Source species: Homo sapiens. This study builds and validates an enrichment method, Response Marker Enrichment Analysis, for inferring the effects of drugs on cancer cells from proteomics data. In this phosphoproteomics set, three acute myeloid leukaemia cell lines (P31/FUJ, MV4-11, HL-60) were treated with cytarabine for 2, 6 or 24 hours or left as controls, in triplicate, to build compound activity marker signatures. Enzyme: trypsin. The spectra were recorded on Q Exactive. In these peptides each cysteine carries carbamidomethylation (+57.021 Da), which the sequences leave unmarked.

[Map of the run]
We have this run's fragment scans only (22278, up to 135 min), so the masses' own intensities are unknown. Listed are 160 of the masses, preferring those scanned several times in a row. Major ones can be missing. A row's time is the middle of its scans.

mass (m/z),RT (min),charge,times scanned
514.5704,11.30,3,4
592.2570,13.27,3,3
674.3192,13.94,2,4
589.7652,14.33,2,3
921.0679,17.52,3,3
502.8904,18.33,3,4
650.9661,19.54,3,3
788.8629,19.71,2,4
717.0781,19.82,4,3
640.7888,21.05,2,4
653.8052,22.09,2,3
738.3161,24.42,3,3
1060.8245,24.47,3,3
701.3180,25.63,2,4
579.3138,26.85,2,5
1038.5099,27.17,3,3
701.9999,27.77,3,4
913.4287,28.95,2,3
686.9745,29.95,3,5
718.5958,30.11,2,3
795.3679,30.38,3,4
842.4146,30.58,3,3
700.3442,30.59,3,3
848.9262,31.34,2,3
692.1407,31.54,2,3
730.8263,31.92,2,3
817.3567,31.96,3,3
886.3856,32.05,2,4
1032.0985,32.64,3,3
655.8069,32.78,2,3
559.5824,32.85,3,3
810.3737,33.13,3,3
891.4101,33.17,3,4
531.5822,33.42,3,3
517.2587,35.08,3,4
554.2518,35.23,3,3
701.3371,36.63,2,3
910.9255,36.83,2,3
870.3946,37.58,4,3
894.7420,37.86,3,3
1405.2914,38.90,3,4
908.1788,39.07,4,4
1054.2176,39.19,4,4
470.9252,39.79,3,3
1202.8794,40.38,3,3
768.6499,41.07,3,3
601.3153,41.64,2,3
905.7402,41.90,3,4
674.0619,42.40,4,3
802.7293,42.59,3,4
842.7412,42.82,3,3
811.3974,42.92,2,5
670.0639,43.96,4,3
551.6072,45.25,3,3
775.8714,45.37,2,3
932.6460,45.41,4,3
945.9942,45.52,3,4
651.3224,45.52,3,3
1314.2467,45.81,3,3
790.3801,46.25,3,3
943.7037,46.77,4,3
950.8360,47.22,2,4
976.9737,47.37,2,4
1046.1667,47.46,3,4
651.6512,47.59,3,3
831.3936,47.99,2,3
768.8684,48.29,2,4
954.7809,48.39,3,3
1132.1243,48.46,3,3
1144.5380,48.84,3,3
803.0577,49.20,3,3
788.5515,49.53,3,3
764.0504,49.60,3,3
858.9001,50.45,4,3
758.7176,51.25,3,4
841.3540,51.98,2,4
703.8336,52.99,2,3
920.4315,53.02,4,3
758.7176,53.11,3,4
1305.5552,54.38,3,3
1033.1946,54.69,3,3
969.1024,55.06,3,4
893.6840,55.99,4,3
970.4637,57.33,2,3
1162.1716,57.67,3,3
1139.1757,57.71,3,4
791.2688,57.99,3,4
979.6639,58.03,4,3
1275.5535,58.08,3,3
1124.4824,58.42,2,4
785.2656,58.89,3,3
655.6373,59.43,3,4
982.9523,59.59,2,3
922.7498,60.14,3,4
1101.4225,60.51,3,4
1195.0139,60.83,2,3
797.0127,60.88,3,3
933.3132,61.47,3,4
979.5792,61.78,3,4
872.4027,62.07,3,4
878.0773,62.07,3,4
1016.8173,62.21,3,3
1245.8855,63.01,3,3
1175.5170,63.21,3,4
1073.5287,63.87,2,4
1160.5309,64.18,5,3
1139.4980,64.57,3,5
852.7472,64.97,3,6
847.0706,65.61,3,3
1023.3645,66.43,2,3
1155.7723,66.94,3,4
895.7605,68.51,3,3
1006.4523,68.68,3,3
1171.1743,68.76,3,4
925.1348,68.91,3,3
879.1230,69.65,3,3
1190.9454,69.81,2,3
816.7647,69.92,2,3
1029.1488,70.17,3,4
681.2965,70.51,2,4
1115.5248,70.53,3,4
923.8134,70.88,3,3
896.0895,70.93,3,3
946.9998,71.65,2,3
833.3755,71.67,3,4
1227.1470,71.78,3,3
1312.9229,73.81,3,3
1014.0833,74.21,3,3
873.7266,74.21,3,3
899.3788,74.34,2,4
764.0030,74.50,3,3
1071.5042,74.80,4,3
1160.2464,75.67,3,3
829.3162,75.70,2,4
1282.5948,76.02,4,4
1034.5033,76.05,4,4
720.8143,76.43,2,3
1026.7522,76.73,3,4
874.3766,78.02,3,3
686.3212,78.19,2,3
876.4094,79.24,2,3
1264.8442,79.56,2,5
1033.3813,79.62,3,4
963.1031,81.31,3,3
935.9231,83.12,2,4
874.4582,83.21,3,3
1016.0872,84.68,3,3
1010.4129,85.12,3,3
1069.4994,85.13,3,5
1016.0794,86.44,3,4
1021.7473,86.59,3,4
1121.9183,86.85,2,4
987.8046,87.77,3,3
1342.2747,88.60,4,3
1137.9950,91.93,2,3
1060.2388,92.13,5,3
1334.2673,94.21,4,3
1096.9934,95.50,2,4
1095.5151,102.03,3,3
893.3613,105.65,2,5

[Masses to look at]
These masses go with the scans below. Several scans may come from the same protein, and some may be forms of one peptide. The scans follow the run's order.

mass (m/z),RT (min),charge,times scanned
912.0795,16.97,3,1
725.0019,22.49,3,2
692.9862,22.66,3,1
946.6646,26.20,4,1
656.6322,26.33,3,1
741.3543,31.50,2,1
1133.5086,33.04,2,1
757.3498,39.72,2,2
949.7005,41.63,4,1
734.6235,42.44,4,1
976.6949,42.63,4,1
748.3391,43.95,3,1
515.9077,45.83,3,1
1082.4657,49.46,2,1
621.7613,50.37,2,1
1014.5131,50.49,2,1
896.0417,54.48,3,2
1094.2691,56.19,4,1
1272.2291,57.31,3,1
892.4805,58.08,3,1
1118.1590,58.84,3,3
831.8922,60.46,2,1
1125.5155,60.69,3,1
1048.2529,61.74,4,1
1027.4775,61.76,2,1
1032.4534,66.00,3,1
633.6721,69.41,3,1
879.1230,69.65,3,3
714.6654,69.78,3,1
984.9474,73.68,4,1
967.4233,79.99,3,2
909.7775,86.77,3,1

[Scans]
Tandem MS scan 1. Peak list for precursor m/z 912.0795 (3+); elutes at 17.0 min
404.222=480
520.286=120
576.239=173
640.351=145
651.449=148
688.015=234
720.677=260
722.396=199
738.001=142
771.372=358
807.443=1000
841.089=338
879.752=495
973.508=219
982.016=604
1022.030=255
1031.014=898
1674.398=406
Proposed peptide: GSTTNDPPKQS[+79.9663]PGSTS[+79.9663]PKPPHTLSR (0.40) or GSTTNDPPKQS[+79.9663]PGS[+79.9663]TSPKPPHTLSR (0.10) or GSTTNDPPKQS[+79.9663]PGST[+79.9663]SPKPPHTLSR (0.05)
The site of the modification is ambiguous.
From: Ribosomal RNA-processing protein 8 (RRP8, O43159), if the peptide is right
Explained peaks for the first candidate:
| m/z | ion |
|---|---|
| 807.443 | y7 |
| 404.222 | y7^2+ |
| 771.372 | y14^2+ |
| 722.396 | y14-H3PO4^2+ |
| 1031.014 | y19-H3PO4^2+ |

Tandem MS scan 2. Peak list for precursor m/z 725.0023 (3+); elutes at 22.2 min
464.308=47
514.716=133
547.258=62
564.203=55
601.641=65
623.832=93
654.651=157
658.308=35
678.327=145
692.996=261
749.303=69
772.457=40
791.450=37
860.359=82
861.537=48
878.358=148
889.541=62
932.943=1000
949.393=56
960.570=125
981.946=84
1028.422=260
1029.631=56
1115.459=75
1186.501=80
Proposed peptide: LPPRQPTVAS[+79.9663]PAESDEENR (0.90)
From: DNA-binding protein SATB1 (SATB1, Q01826)
Explained peaks:
| m/z | ion |
|---|---|
| 547.258 | y4 |
| 749.303 | y6 |
| 878.358 | y7 |
| 949.393 | y8 |
| 981.946 | y17^2+ |
| 464.308 | b4 |
| 889.541 | b8 |
| 960.570 | b9 |
| 860.359 | y7-H2O |
| 1028.422 | y9-H2O |
| 514.716 | y9-H2O^2+ |
| 1115.459 | y10-H3PO4 |
| 1186.501 | y11-H3PO4 |
| 932.943 | y17-H3PO4^2+ |
| 772.457 | b7-H2O |
| 861.537 | a8 |

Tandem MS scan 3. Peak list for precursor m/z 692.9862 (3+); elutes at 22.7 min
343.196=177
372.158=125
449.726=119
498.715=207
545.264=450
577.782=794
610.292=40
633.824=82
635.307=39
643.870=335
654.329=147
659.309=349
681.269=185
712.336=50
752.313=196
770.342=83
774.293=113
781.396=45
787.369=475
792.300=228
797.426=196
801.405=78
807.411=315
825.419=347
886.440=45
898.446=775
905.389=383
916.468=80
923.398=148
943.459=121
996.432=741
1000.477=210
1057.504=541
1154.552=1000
Proposed peptide: RNPSS[+79.9663]STLPGGGVQNPSADR (0.35) or RNPS[+79.9663]SSTLPGGGVQNPSADR (0.35) or RNPSSS[+79.9663]TLPGGGVQNPSADR (0.20)
The site of the modification is ambiguous.
From: ADP-ribosylation factor-binding protein GGA2 (GGA2, Q9UJY4)
Explained peaks for the first candidate:
| m/z | ion |
|---|---|
| 545.264 | y5 |
| 659.309 | y6 |
| 787.369 | y7 |
| 886.440 | y8 |
| 943.459 | y9 |
| 1000.477 | y10 |
| 1057.504 | y11 |
| 1154.552 | y12 |
| 577.782 | y12^2+ |
| 923.398 | b8 |
| 770.342 | y7-NH3 |
| 712.336 | b7-H3PO4 |
| 792.300 | b7-H2O |
| 825.419 | b8-H3PO4 |
| 905.389 | b8-H2O |

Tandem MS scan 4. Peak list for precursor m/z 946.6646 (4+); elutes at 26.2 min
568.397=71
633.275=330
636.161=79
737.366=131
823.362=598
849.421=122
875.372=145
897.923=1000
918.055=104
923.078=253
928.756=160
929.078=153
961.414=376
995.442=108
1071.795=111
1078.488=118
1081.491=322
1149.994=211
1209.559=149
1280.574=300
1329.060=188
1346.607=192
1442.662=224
Proposed peptide: VGVEASEETPQTSSSSARPGT[+79.9663]PSDHQSQEASQFER (0.15) or VGVEASEET[+79.9663]PQTSSSSARPGTPSDHQSQEASQFER (0.10) or VGVEASEETPQTSS[+79.9663]SSARPGTPSDHQSQEASQFER (0.05) or VGVEASEETPQTSSS[+79.9663]SARPGTPSDHQSQEASQFER (0.05)
The site of the modification is ambiguous.
From: GRB10-interacting GYF protein 2 (GIGYF2, Q6Y7W6), if the peptide is right
Explained peaks for the first candidate:
| m/z | ion |
|---|---|
| 737.366 | y6 |
| 1081.491 | y9 |
| 1209.559 | y10 |
| 1346.607 | y11 |
| 823.362 | y14^2+ |
| 1329.060 | y24^2+ |
| 929.078 | y25^3+ |
| 961.414 | y26^3+ |

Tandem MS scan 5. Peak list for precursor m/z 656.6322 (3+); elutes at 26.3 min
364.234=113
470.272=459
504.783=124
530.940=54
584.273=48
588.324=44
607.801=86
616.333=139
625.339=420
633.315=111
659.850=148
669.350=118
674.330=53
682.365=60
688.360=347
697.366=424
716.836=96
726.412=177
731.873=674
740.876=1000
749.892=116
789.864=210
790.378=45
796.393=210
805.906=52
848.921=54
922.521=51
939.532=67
Proposed peptide: SSSQSGSGPSS[+79.9663]PDSVLRPR (0.90)
From: Leucine-rich repeat and calponin homology domain-containing protein 4 (LRCH4, O75427)
Explained peaks:
| m/z | ion |
|---|---|
| 364.234 | y6^2+ |
| 939.532 | y8 |
| 470.272 | y8^2+ |
| 674.330 | y12^2+ |
| 789.864 | y15^2+ |
| 922.521 | y8-NH3 |
| 504.783 | y9-H3PO4^2+ |
| 625.339 | y12-H3PO4^2+ |
| 697.366 | y14-H3PO4^2+ |
| 740.876 | y15-H3PO4^2+ |

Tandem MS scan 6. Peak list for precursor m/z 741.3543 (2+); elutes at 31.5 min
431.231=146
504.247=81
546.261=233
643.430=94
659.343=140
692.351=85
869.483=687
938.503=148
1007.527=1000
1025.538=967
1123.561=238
Proposed peptide: TSAVSS[+79.9663]PLLDQQR (0.95)
From: Zinc finger CCCH domain-containing protein 13 (ZC3H13, Q5T200)
Explained peaks:
| m/z | ion |
|---|---|
| 431.231 | y3 |
| 546.261 | y4 |
| 659.343 | y5 |
| 869.483 | y7 |
| 938.503 | y8-H3PO4 |
| 1025.538 | y9-H3PO4 |

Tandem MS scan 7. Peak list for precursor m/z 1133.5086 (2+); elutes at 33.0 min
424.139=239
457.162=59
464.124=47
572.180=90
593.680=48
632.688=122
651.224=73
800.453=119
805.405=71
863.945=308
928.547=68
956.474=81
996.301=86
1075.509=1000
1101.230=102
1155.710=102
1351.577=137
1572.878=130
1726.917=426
Proposed peptide: QES[+79.9663]DPEDDDVKKPALQSSVV (0.90)
From: Pinin (PNN, Q9H307)
Explained peaks:
| m/z | ion |
|---|---|
| 800.453 | y8 |
| 928.547 | y9 |
| 1155.710 | y11 |
| 863.945 | y16^2+ |
| 572.180 | internal PEDDD |

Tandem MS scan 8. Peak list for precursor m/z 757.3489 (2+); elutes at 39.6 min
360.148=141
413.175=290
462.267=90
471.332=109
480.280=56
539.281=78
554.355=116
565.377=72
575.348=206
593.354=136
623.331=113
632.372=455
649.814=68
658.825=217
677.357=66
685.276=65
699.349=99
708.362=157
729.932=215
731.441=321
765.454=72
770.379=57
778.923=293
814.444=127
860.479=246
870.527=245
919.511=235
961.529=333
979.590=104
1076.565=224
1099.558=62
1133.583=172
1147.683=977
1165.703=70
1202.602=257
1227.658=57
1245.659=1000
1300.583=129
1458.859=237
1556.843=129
Proposed peptide: VNS[+79.9663]GDTEVGSSLLR (0.99)
From: E3 ubiquitin-protein ligase MYCBP2 (MYCBP2, O75592)
Explained peaks:
| m/z | ion |
|---|---|
| 575.348 | y5 |
| 632.372 | y6 |
| 731.441 | y7 |
| 860.479 | y8 |
| 961.529 | y9 |
| 1076.565 | y10 |
| 1133.583 | y11 |
| 1300.583 | y12 |
| 1202.602 | y12-H3PO4 |
| 658.825 | y13-H3PO4^2+ |
| 685.276 | b7-H3PO4 |
| 708.362 | precursor-H3PO4^2+ |

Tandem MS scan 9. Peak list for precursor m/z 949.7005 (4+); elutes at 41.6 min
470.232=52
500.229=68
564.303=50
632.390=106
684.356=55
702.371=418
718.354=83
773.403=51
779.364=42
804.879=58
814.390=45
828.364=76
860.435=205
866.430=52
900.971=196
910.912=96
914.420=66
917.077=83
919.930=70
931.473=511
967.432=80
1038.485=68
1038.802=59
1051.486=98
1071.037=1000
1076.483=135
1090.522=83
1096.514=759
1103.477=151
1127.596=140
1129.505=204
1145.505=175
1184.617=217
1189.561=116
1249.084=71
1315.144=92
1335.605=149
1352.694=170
Proposed peptide: VEAIPNCKSEEETS[+79.9663]PLVTHQNPAGPVASAPELESK (0.40) or VEAIPNCKS[+79.9663]EEETSPLVTHQNPAGPVASAPELESK (0.05) or VEAIPNCKSEEET[+79.9663]SPLVTHQNPAGPVASAPELESK (0.05)
The site of the modification is ambiguous.
From: Neutral amino acid transporter A (SLC1A4, P43007), if the peptide is right
Explained peaks for the first candidate:
| m/z | ion |
|---|---|
| 702.371 | y6 |
| 773.403 | y7 |
| 860.435 | y8 |
| 931.473 | y9 |
| 1127.596 | y11 |
| 564.303 | y11^2+ |
| 1184.617 | y12 |
| 1352.694 | y14 |
| 866.430 | y17^2+ |
| 684.356 | y6-H2O |
| 500.229 | internal PNCK |

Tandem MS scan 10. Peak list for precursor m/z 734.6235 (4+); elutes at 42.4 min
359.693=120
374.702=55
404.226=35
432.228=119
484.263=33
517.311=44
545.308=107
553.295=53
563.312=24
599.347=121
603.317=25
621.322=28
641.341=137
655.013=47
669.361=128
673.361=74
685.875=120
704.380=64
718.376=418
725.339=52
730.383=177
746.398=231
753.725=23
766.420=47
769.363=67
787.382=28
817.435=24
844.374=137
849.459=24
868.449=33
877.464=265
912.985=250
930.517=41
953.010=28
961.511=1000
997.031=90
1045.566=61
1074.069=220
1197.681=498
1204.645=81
Proposed peptide: SS[+79.9663]PPVLQGPAPAGFSQHPGLLVPHTHAR (0.75) or S[+79.9663]SPPVLQGPAPAGFSQHPGLLVPHTHAR (0.15)
The site of the modification is ambiguous.
From: Protein transport protein Sec16A (SEC16A, O15027)
Explained peaks for the first candidate:
| m/z | ion |
|---|---|
| 484.263 | y4 |
| 621.322 | y5 |
| 718.376 | y6 |
| 359.693 | y6^2+ |
| 817.435 | y7 |
| 930.517 | y8 |
| 1197.681 | y11 |
| 599.347 | y11^2+ |
| 877.464 | y16^2+ |
| 912.985 | y17^2+ |
| 961.511 | y18^2+ |
| 641.341 | y18^3+ |
| 997.031 | y19^2+ |
| 1045.566 | y20^2+ |
| 1074.069 | y21^2+ |
| 603.317 | y5-H2O |
| 766.420 | y14-H2O^2+ |
| 563.312 | b6-H3PO4 |

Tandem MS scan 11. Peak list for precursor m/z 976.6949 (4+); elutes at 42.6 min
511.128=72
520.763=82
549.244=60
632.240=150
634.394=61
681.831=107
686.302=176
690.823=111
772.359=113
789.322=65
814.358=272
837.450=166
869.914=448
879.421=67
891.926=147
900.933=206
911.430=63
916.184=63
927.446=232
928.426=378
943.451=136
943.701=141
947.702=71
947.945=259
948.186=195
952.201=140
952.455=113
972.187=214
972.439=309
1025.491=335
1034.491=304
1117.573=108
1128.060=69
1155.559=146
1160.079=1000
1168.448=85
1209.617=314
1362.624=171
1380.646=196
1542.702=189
Proposed peptide: EN[+0.9840]GS[+79.9663]GHEASLQLRPPPEPSTPVSGQDDLIQHQDMR (0.85)
From: Cyclin-dependent kinase 13 (CDK13, Q14004)
Explained peaks:
| m/z | ion |
|---|---|
| 549.244 | y4 |
| 686.302 | y5 |
| 814.358 | y6 |
| 927.446 | y7 |
| 520.763 | y8^2+ |
| 1155.559 | y9 |
| 1542.702 | y13 |
| 869.914 | y15^2+ |
| 1380.646 | y11-H2O |
| 690.823 | y11-H2O^2+ |
| 911.430 | y16-H2O^2+ |
| 1362.624 | b13-H3PO4 |
| 681.831 | b13-H3PO4^2+ |
| 891.926 | b17-H3PO4^2+ |
| 1034.491 | b20-H3PO4^2+ |
| 952.201 | precursor-H3PO4^4+ |
| 972.187 | precursor-H2O^4+ |
| 972.439 | precursor-NH3^4+ |
| 952.455 | precursor-H3PO4^4+ iso1 |

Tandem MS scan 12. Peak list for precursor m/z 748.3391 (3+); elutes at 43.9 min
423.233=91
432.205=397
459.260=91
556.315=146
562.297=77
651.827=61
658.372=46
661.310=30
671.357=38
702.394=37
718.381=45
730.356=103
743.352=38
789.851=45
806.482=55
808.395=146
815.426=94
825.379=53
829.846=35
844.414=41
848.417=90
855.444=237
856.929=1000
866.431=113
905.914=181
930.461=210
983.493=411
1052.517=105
Proposed peptide: unidentified

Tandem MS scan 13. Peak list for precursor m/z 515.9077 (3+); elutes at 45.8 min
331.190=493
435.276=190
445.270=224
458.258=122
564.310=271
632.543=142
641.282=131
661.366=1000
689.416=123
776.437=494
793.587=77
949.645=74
Proposed peptide: SEPHS[+79.9663]PGIPEIFR (0.75) or S[+79.9663]EPHSPGIPEIFR (0.10)
The site of the modification is ambiguous.
From: Zinc finger protein 280C (ZNF280C, Q8ND82)
Explained peaks for the first candidate:
| m/z | ion |
|---|---|
| 435.276 | y3 |
| 564.310 | y4 |
| 661.366 | y5 |
| 331.190 | y5^2+ |

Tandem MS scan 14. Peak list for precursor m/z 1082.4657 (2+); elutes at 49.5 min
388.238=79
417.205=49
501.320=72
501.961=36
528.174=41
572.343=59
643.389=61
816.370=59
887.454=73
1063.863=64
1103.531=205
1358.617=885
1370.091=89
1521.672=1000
Proposed peptide: TMALQYGS[+79.9663]ESEEDAALAAAR (0.90)
From: Protein polybromo-1 (PBRM1, Q86U86)
Explained peaks:
| m/z | ion |
|---|---|
| 501.320 | y5 |
| 572.343 | y6 |
| 643.389 | y7 |
| 887.454 | y9 |
| 1103.531 | y11 |
| 1358.617 | y14-H3PO4 |
| 1521.672 | y15-H3PO4 |

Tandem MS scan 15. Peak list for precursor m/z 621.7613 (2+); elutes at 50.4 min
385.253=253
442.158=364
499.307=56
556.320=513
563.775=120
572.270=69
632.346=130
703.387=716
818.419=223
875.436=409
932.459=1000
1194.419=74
Proposed peptide: [+42.0106]-S[+79.9663]TGGDFGNPLR (0.80) or [+42.0106]-ST[+79.9663]GGDFGNPLR (0.20)
The site of the modification is ambiguous.
From: Ras-related protein Rab-6A (RAB6A, P20340)
Explained peaks for the first candidate:
| m/z | ion |
|---|---|
| 385.253 | y3 |
| 499.307 | y4 |
| 556.320 | y5 |
| 703.387 | y6 |
| 818.419 | y7 |
| 875.436 | y8 |
| 932.459 | y9 |
| 442.158 | b5-H3PO4 |

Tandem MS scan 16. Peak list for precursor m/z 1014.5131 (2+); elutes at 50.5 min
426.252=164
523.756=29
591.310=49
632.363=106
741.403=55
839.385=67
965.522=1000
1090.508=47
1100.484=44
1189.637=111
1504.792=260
Proposed peptide: S[+79.9663]RSLPAFPTSSLLTQSQK (0.35) or SRS[+79.9663]LPAFPTSSLLTQSQK (0.25)
The site of the modification is ambiguous.
From: Lysosomal-trafficking regulator (LYST, Q99698), if the peptide is right
Explained peaks for the first candidate:
| m/z | ion |
|---|---|
| 591.310 | y5 |
| 1189.637 | y11 |
| 1504.792 | y14 |
| 839.385 | b7 |
| 426.252 | b4-H3PO4 |
| 741.403 | b7-H3PO4 |
| 965.522 | precursor-H3PO4^2+ |

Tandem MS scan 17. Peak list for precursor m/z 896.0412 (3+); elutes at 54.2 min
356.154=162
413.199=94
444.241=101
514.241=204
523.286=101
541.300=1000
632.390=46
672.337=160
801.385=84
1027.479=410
Proposed peptide: TLS[+79.9663]VAAAFNEDEDSEPEEMPPEAK (0.25) or TLSVAAAFNEDEDS[+79.9663]EPEEMPPEAK (0.20) or T[+79.9663]LSVAAAFNEDEDSEPEEMPPEAK (0.15)
The site of the modification is ambiguous.
From: PEST proteolytic signal-containing nuclear protein (PCNP, Q8WW12), if the peptide is right
Explained peaks for the first candidate:
| m/z | ion |
|---|---|
| 444.241 | y4 |
| 541.300 | y5 |
| 672.337 | y6 |
| 801.385 | y7 |
| 1027.479 | y9 |
| 514.241 | y9^2+ |
| 523.286 | y5-H2O |

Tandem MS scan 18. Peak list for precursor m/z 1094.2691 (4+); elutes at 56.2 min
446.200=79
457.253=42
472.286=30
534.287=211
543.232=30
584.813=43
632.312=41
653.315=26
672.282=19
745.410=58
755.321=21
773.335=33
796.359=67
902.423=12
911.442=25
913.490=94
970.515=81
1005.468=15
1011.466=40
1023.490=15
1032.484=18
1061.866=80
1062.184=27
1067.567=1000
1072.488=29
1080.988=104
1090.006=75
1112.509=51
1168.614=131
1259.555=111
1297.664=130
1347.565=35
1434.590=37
Proposed peptide: WS[+79.9663]VEVIPQQTEEKSDPVPFQIINNYFSIGVDAS[+79.9663]IAHR (0.15) or WSVEVIPQQTEEKS[+79.9663]DPVPFQIINNYFSIGVDAS[+79.9663]IAHR (0.15) or WSVEVIPQQTEEKSDPVPFQIINNYFS[+79.9663]IGVDAS[+79.9663]IAHR (0.10) or WSVEVIPQQT[+79.9663]EEKSDPVPFQIINNYFSIGVDAS[+79.9663]IAHR (0.05)
The site of the modification is ambiguous.
From: Diacylglycerol kinase alpha (DGKA, P23743), if the peptide is right
Explained peaks for the first candidate:
| m/z | ion |
|---|---|
| 1005.468 | y9 |
| 1090.006 | precursor-NH3^4+ |

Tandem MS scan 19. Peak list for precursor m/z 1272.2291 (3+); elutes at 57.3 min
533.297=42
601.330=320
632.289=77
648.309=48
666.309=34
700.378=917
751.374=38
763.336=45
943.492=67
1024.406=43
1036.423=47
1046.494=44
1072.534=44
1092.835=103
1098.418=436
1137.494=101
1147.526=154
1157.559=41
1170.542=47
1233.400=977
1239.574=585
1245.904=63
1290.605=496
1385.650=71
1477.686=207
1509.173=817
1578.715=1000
Proposed peptide: LYFHSDTCLPLRPQEMEVDS[+79.9663]EDEKDPEWLR (0.90)
From: Polycomb protein SUZ12 (SUZ12, Q15022)
Explained peaks:
| m/z | ion |
|---|---|
| 700.378 | y5 |
| 943.492 | y7 |
| 1072.534 | y8 |
| 648.309 | b5 |
| 763.336 | b6 |
| 1024.406 | b8 |
| 1137.494 | b9 |
| 1170.542 | y9-NH3 |
| 1290.605 | y21-H3PO4^2+ |
| 1477.686 | y24-H3PO4^2+ |
| 1578.715 | y26-H3PO4^2+ |

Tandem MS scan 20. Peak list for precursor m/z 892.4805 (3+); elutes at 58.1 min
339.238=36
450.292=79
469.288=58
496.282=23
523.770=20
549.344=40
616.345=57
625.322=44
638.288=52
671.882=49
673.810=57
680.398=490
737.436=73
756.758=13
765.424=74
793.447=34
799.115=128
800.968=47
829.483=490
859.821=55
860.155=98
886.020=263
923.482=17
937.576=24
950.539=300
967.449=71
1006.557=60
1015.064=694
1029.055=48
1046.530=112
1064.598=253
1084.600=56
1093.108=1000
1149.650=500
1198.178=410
Proposed peptide: S[+79.9663]LPLGVEELGQLPPVEGPGGRPLRK (0.90)
From: Regulator of G-protein signaling 14 (RGS14, O43566)
Explained peaks:
| m/z | ion |
|---|---|
| 937.576 | y9 |
| 469.288 | y9^2+ |
| 680.398 | y13^2+ |
| 800.968 | y15^2+ |
| 829.483 | y16^2+ |
| 886.020 | y17^2+ |
| 950.539 | y18^2+ |
| 1015.064 | y19^2+ |
| 1064.598 | y20^2+ |
| 1093.108 | y21^2+ |
| 1149.650 | y22^2+ |
| 1198.178 | y23^2+ |
| 671.882 | y13-NH3^2+ |
| 1006.557 | y19-NH3^2+ |
| 1084.600 | y21-NH3^2+ |
| 549.344 | b6-H3PO4 |
| 859.821 | precursor-H3PO4^3+ |
| 625.322 | internal PLGVEE |
| 860.155 | precursor-H3PO4^3+ iso1 |

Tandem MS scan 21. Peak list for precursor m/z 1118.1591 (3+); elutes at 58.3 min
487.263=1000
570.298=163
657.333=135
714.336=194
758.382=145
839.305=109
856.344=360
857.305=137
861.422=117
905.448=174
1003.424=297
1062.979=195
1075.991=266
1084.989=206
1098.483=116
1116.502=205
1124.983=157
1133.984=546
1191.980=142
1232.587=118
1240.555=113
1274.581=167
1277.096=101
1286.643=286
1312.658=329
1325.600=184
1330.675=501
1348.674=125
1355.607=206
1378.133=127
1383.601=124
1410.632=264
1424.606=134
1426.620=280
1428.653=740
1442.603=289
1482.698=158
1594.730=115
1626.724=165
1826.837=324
Proposed peptide: TVAISDAAQLPHDYCTT[+79.9663]PGGTLFSTT[+79.9663]PGGTR (0.40) or TVAIS[+79.9663]DAAQLPHDYCTTPGGTLFSTT[+79.9663]PGGTR (0.10) or TVAISDAAQLPHDY[+79.9663]CTTPGGTLFSTT[+79.9663]PGGTR (0.10) or T[+79.9663]VAISDAAQLPHDYCTTPGGTLFSTT[+79.9663]PGGTR (0.10)
The site of the modification is ambiguous.
From: Eukaryotic translation initiation factor 4E-binding protein 2 (EIF4EBP2, Q13542), if the peptide is right
Explained peaks for the first candidate:
| m/z | ion |
|---|---|
| 487.263 | y5 |
| 856.344 | y8 |
| 1003.424 | y9 |
| 1116.502 | y10 |
| 1274.581 | y12 |
| 1428.653 | y14 |
| 1191.980 | y21^2+ |
| 1383.601 | y25^2+ |
| 570.298 | y6-H3PO4 |
| 758.382 | y8-H3PO4 |
| 905.448 | y9-H3PO4 |
| 1098.483 | y10-H2O |
| 1330.675 | y14-H3PO4 |
| 1410.632 | y14-H2O |
| 1826.837 | b17-H3PO4 |
| 1240.555 | b23-NH3^2+ |
| 1424.606 | b26-H2O^2+ |

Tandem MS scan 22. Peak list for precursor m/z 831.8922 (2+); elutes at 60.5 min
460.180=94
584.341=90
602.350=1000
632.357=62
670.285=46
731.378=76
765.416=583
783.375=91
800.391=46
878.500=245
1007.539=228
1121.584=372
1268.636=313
Proposed peptide: NLS[+79.9663]FNELYPSGTLK (0.90)
From: Protein ELYS (AHCTF1, Q8WYP5)
Explained peaks:
| m/z | ion |
|---|---|
| 602.350 | y6 |
| 765.416 | y7 |
| 878.500 | y8 |
| 1007.539 | y9 |
| 1121.584 | y10 |
| 1268.636 | y11 |
| 584.341 | y6-H2O |
| 800.391 | b7-H3PO4 |

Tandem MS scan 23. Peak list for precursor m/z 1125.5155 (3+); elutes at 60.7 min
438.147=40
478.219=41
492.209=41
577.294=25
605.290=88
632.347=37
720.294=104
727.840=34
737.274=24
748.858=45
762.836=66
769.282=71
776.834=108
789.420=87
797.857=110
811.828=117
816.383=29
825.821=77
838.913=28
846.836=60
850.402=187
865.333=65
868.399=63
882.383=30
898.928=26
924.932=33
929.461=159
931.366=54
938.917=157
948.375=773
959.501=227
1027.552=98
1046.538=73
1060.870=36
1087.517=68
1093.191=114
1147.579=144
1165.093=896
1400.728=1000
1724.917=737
Proposed peptide: RNS[+79.9663]PMAQT[+79.9663]PPCHLPNIPGVTSPGTLIEDSK (0.90)
From: Eukaryotic translation initiation factor 4E-binding protein 2 (EIF4EBP2, Q13542)
Explained peaks:
| m/z | ion |
|---|---|
| 478.219 | y4 |
| 959.501 | y9 |
| 1046.538 | y10 |
| 1147.579 | y11 |
| 1400.728 | y14 |
| 1724.917 | y17 |
| 1165.093 | y22^2+ |
| 438.147 | b3 |
| 737.274 | b6 |
| 865.333 | b7 |
| 769.282 | b12^2+ |
| 825.821 | b13^2+ |
| 931.366 | b15^2+ |
| 948.375 | b8-H3PO4 |
| 720.294 | b12-H3PO4^2+ |
| 776.834 | b13-H3PO4^2+ |
| 882.383 | b15-H3PO4^2+ |
| 938.917 | b16-H3PO4^2+ |
| 605.290 | internal PPCHL |

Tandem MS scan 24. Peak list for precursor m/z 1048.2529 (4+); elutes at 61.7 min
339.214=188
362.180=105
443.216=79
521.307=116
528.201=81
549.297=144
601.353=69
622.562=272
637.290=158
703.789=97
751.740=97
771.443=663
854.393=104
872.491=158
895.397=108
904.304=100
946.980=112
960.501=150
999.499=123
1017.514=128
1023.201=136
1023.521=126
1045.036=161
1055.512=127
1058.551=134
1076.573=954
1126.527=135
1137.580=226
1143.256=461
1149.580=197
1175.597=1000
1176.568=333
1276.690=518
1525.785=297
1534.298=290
Proposed peptide: TVS[+79.9663]SPIPYTPS[+79.9663]PSSSRPISPGLSYASHTVGFTPPTSLTR (0.10) or TVS[+79.9663]S[+79.9663]PIPYTPSPSSSRPISPGLSYASHTVGFTPPTSLTR (0.10) or TVS[+79.9663]SPIPYTPSPSSSRPIS[+79.9663]PGLSYASHTVGFTPPTSLTR (0.10) or TVS[+79.9663]SPIPYT[+79.9663]PSPSSSRPISPGLSYASHTVGFTPPTSLTR (0.05)
The site of the modification is ambiguous.
From: Coiled-coil domain-containing protein 6 (CCDC6, Q16204), if the peptide is right
Explained peaks for the first candidate:
| m/z | ion |
|---|---|
| 771.443 | y7 |
| 872.491 | y8 |
| 1076.573 | y10 |
| 1276.690 | y12 |
| 1045.036 | y20^2+ |
| 1055.512 | y30^3+ |
| 1058.551 | y10-H2O |

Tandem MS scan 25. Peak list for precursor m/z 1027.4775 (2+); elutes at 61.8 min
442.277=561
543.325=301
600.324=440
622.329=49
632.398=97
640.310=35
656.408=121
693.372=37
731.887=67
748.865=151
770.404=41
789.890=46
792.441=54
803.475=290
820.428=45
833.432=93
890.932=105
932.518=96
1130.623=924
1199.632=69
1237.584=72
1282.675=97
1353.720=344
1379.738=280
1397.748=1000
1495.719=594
Proposed peptide: DSAPSTPTS[+79.9663]PTEFLTPGLR (0.95)
From: Sacsin (SACS, Q9NZJ4)
Explained peaks:
| m/z | ion |
|---|---|
| 442.277 | y4 |
| 543.325 | y5 |
| 656.408 | y6 |
| 803.475 | y7 |
| 932.518 | y8 |
| 1130.623 | y10 |
| 1495.719 | y13 |
| 890.932 | y16^2+ |
| 1199.632 | y11-H3PO4 |
| 600.324 | y11-H3PO4^2+ |
| 640.310 | y11-H2O^2+ |
| 1397.748 | y13-H3PO4 |

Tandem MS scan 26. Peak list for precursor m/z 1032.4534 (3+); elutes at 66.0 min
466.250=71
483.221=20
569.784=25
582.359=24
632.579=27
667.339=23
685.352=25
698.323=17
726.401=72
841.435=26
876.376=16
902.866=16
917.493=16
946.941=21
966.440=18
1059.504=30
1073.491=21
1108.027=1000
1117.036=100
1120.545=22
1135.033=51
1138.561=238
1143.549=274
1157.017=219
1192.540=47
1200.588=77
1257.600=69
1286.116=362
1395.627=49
Proposed peptide: GSALGDLAPS[+79.9663]RPPSFS[+79.9663]PCPAEDLFPGHR (0.65) or GSALGDLAPS[+79.9663]RPPS[+79.9663]FSPCPAEDLFPGHR (0.10) or GSALGDLAPSRPPS[+79.9663]FS[+79.9663]PCPAEDLFPGHR (0.10)
The site of the modification is ambiguous.
From: Leucine-rich repeat and calponin homology domain-containing protein 4 (LRCH4, O75427)
Explained peaks for the first candidate:
| m/z | ion |
|---|---|
| 466.250 | y4 |
| 726.401 | y6 |
| 841.435 | y7 |
| 1138.561 | y10 |
| 569.784 | y10^2+ |
| 1395.627 | y12 |
| 698.323 | y12^2+ |
| 685.352 | b8 |
| 1120.545 | y10-H2O |
| 946.941 | y17-H3PO4^2+ |
| 1157.017 | y20-H3PO4^2+ |
| 1192.540 | y21-H3PO4^2+ |
| 483.221 | b6-H2O |
| 667.339 | b8-H2O |

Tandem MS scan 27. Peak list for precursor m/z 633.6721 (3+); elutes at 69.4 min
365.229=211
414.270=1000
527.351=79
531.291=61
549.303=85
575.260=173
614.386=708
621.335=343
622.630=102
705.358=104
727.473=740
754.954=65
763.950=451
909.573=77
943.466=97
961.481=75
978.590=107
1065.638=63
Proposed peptide: QQPPLGPSSS[+79.9663]LLSLPGLK (0.45) or QQPPLGPSS[+79.9663]SLLSLPGLK (0.25) or QQPPLGPS[+79.9663]SSLLSLPGLK (0.20)
The site of the modification is ambiguous.
From: TBC1 domain family member 10B (TBC1D10B, Q4KMP7)
Explained peaks for the first candidate:
| m/z | ion |
|---|---|
| 414.270 | y4 |
| 527.351 | y5 |
| 614.386 | y6 |
| 727.473 | y7 |
| 621.335 | b6 |
| 909.573 | y9-H3PO4 |
| 961.481 | b10-H3PO4 |
| 549.303 | internal PPLGPS |

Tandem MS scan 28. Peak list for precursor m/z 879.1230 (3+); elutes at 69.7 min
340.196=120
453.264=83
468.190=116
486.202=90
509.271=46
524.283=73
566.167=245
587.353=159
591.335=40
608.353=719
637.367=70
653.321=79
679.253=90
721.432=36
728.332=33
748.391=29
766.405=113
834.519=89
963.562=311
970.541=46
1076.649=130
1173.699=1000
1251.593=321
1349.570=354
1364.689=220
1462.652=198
Proposed peptide: [-17.0265]-QGS[+79.9663]FTIEKPSPNIPIELIPHINK (0.60) or [-17.0265]-QGSFT[+79.9663]IEKPSPNIPIELIPHINK (0.15) or [-17.0265]-QGSFTIEKPS[+79.9663]PNIPIELIPHINK (0.15)
The site of the modification is ambiguous.
From: Centrosomal protein of 170 kDa (CEP170, Q5SW79)
Explained peaks for the first candidate:
| m/z | ion |
|---|---|
| 608.353 | y5 |
| 721.432 | y6 |
| 834.519 | y7 |
| 963.562 | y8 |
| 1076.649 | y9 |
| 1173.699 | y10 |
| 587.353 | y10^2+ |
| 1349.570 | b12 |
| 1462.652 | b13 |
| 591.335 | y5-NH3 |
| 486.202 | b5-H3PO4 |
| 566.167 | b5-H2O |
| 679.253 | b6-H2O |
| 728.332 | b7-H3PO4 |
| 1251.593 | b12-H3PO4 |
| 1364.689 | b13-H3PO4 |
| 509.271 | internal PSPNI |

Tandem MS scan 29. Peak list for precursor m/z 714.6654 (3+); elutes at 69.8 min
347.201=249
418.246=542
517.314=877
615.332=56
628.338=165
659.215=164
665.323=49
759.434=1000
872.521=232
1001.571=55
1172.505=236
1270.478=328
Proposed peptide: SVDLVTDS[+79.9663]DEEILEVATAR (0.50) or S[+79.9663]VDLVTDSDEEILEVATAR (0.30) or SVDLVT[+79.9663]DSDEEILEVATAR (0.10)
The site of the modification is ambiguous.
From: NFATC2-interacting protein (NFATC2IP, Q8NCF5)
Explained peaks for the first candidate:
| m/z | ion |
|---|---|
| 347.201 | y3 |
| 418.246 | y4 |
| 517.314 | y5 |
| 759.434 | y7 |
| 872.521 | y8 |
| 1001.571 | y9 |
| 615.332 | b6 |
| 1270.478 | b11 |
| 628.338 | y6-H2O |
| 1172.505 | b11-H3PO4 |

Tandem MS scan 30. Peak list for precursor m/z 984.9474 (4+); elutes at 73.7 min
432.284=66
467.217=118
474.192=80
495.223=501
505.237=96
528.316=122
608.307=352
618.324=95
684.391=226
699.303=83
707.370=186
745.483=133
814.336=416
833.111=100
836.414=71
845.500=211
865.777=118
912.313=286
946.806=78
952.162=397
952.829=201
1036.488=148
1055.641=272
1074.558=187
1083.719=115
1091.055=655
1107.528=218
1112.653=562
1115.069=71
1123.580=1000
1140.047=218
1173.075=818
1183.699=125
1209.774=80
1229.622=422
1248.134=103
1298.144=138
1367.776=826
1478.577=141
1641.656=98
Proposed peptide: no confident match

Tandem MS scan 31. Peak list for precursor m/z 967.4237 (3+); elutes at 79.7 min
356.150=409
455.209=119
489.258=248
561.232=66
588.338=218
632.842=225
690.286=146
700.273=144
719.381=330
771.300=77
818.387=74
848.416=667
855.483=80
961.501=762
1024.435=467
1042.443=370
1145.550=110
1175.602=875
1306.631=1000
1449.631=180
Proposed peptide: ESEKQQDS[+79.9663]QPEEVMDVLEMVENVK (0.45) or ES[+79.9663]EKQQDSQPEEVMDVLEMVENVK (0.45)
The site of the modification is ambiguous.
From: Pinin (PNN, Q9H307)
Explained peaks for the first candidate:
| m/z | ion |
|---|---|
| 489.258 | y4 |
| 588.338 | y5 |
| 719.381 | y6 |
| 848.416 | y7 |
| 961.501 | y8 |
| 1175.602 | y10 |
| 1306.631 | y11 |
| 1042.443 | b9-H3PO4 |
| 455.209 | internal PEEV |

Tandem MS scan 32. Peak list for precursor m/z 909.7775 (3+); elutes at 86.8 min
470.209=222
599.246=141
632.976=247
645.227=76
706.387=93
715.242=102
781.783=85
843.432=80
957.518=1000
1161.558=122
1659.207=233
Proposed peptide: [+42.0106]-TS[+79.9663]FQEVPLQTSNFAHVIFQNVAK (0.40) or [+42.0106]-T[+79.9663]SFQEVPLQTSNFAHVIFQNVAK (0.20)
The site of the modification is ambiguous.
From: Tax1-binding protein 1 (TAX1BP1, Q86VP1), if the peptide is right
Explained peaks for the first candidate:
| m/z | ion |
|---|---|
| 706.387 | y6 |
| 957.518 | y17^2+ |
| 715.242 | b5 |
| 843.432 | y15-H2O^2+ |

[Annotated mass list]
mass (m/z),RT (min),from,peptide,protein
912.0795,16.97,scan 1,GSTTNDPPKQS[+79.9663]PGSTS[+79.9663]PKPPHTLSR (only a guess),"RRP8, if the peptide is right"
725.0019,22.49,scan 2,LPPRQPTVAS[+79.9663]PAESDEENR,SATB1
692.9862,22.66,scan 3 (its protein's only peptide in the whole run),RNPSS[+79.9663]STLPGGGVQNPSADR (site uncertain),GGA2 (rests on one peptide)
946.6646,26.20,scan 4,VGVEASEETPQTSSSSARPGT[+79.9663]PSDHQSQEASQFER (only a guess),"GIGYF2, if the peptide is right"
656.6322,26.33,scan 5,SSSQSGSGPSS[+79.9663]PDSVLRPR,LRCH4
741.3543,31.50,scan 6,TSAVSS[+79.9663]PLLDQQR,ZC3H13
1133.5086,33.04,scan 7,QES[+79.9663]DPEDDDVKKPALQSSVV,PNN
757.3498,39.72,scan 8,VNS[+79.9663]GDTEVGSSLLR,MYCBP2
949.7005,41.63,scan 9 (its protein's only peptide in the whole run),VEAIPNCKSEEETS[+79.9663]PLVTHQNPAGPVASAPELESK (only a guess),"SLC1A4, if the peptide is right (rests on one peptide)"
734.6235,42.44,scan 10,SS[+79.9663]PPVLQGPAPAGFSQHPGLLVPHTHAR (site uncertain),SEC16A
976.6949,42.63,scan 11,EN[+0.9840]GS[+79.9663]GHEASLQLRPPPEPSTPVSGQDDLIQHQDMR,CDK13
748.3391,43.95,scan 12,no label,-
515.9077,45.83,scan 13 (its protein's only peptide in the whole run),SEPHS[+79.9663]PGIPEIFR (site uncertain),ZNF280C (rests on one peptide)
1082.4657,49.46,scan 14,TMALQYGS[+79.9663]ESEEDAALAAAR,PBRM1
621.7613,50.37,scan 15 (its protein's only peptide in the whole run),[+42.0106]-S[+79.9663]TGGDFGNPLR (site uncertain),RAB6A (rests on one peptide)
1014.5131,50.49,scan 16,S[+79.9663]RSLPAFPTSSLLTQSQK (only a guess),"LYST, if the peptide is right"
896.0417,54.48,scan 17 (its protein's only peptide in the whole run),TLS[+79.9663]VAAAFNEDEDSEPEEMPPEAK (only a guess),"PCNP, if the peptide is right (rests on one peptide)"
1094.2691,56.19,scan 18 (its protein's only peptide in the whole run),WS[+79.9663]VEVIPQQTEEKSDPVPFQIINNYFSIGVDAS[+79.9663]IAHR (only a guess),"DGKA, if the peptide is right (rests on one peptide)"
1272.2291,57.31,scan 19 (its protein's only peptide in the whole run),LYFHSDTCLPLRPQEMEVDS[+79.9663]EDEKDPEWLR,SUZ12 (rests on one peptide)
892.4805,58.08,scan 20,S[+79.9663]LPLGVEELGQLPPVEGPGGRPLRK,RGS14
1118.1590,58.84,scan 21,TVAISDAAQLPHDYCTT[+79.9663]PGGTLFSTT[+79.9663]PGGTR (only a guess),"EIF4EBP2, if the peptide is right"
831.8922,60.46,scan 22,NLS[+79.9663]FNELYPSGTLK,AHCTF1
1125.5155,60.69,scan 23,RNS[+79.9663]PMAQT[+79.9663]PPCHLPNIPGVTSPGTLIEDSK,EIF4EBP2
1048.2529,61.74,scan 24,TVS[+79.9663]SPIPYTPS[+79.9663]PSSSRPISPGLSYASHTVGFTPPTSLTR (only a guess),"CCDC6, if the peptide is right"
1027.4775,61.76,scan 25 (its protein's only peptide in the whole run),DSAPSTPTS[+79.9663]PTEFLTPGLR,SACS (rests on one peptide)
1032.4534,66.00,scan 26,GSALGDLAPS[+79.9663]RPPSFS[+79.9663]PCPAEDLFPGHR (site uncertain),LRCH4
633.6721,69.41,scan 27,QQPPLGPSSS[+79.9663]LLSLPGLK (site uncertain),TBC1D10B
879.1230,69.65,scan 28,[-17.0265]-QGS[+79.9663]FTIEKPSPNIPIELIPHINK (site uncertain),CEP170
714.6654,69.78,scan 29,SVDLVTDS[+79.9663]DEEILEVATAR (site uncertain),NFATC2IP
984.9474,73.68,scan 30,no label,-
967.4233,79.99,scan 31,ESEKQQDS[+79.9663]QPEEVMDVLEMVENVK (site uncertain),PNN
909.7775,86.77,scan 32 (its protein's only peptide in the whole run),[+42.0106]-TS[+79.9663]FQEVPLQTSNFAHVIFQNVAK (only a guess),"TAX1BP1, if the peptide is right (rests on one peptide)"

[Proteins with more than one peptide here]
- Scans 5 and 26: 2 peptides of Leucine-rich repeat and calponin homology domain-containing protein 4 (LRCH4, O75427). These scans cover residues 266-293 and 511-529 of its 683 residues.
- Scans 7 and 31: 2 peptides of Pinin (PNN, Q9H307). These scans cover residues 98-117 and 374-397 of its 717 residues.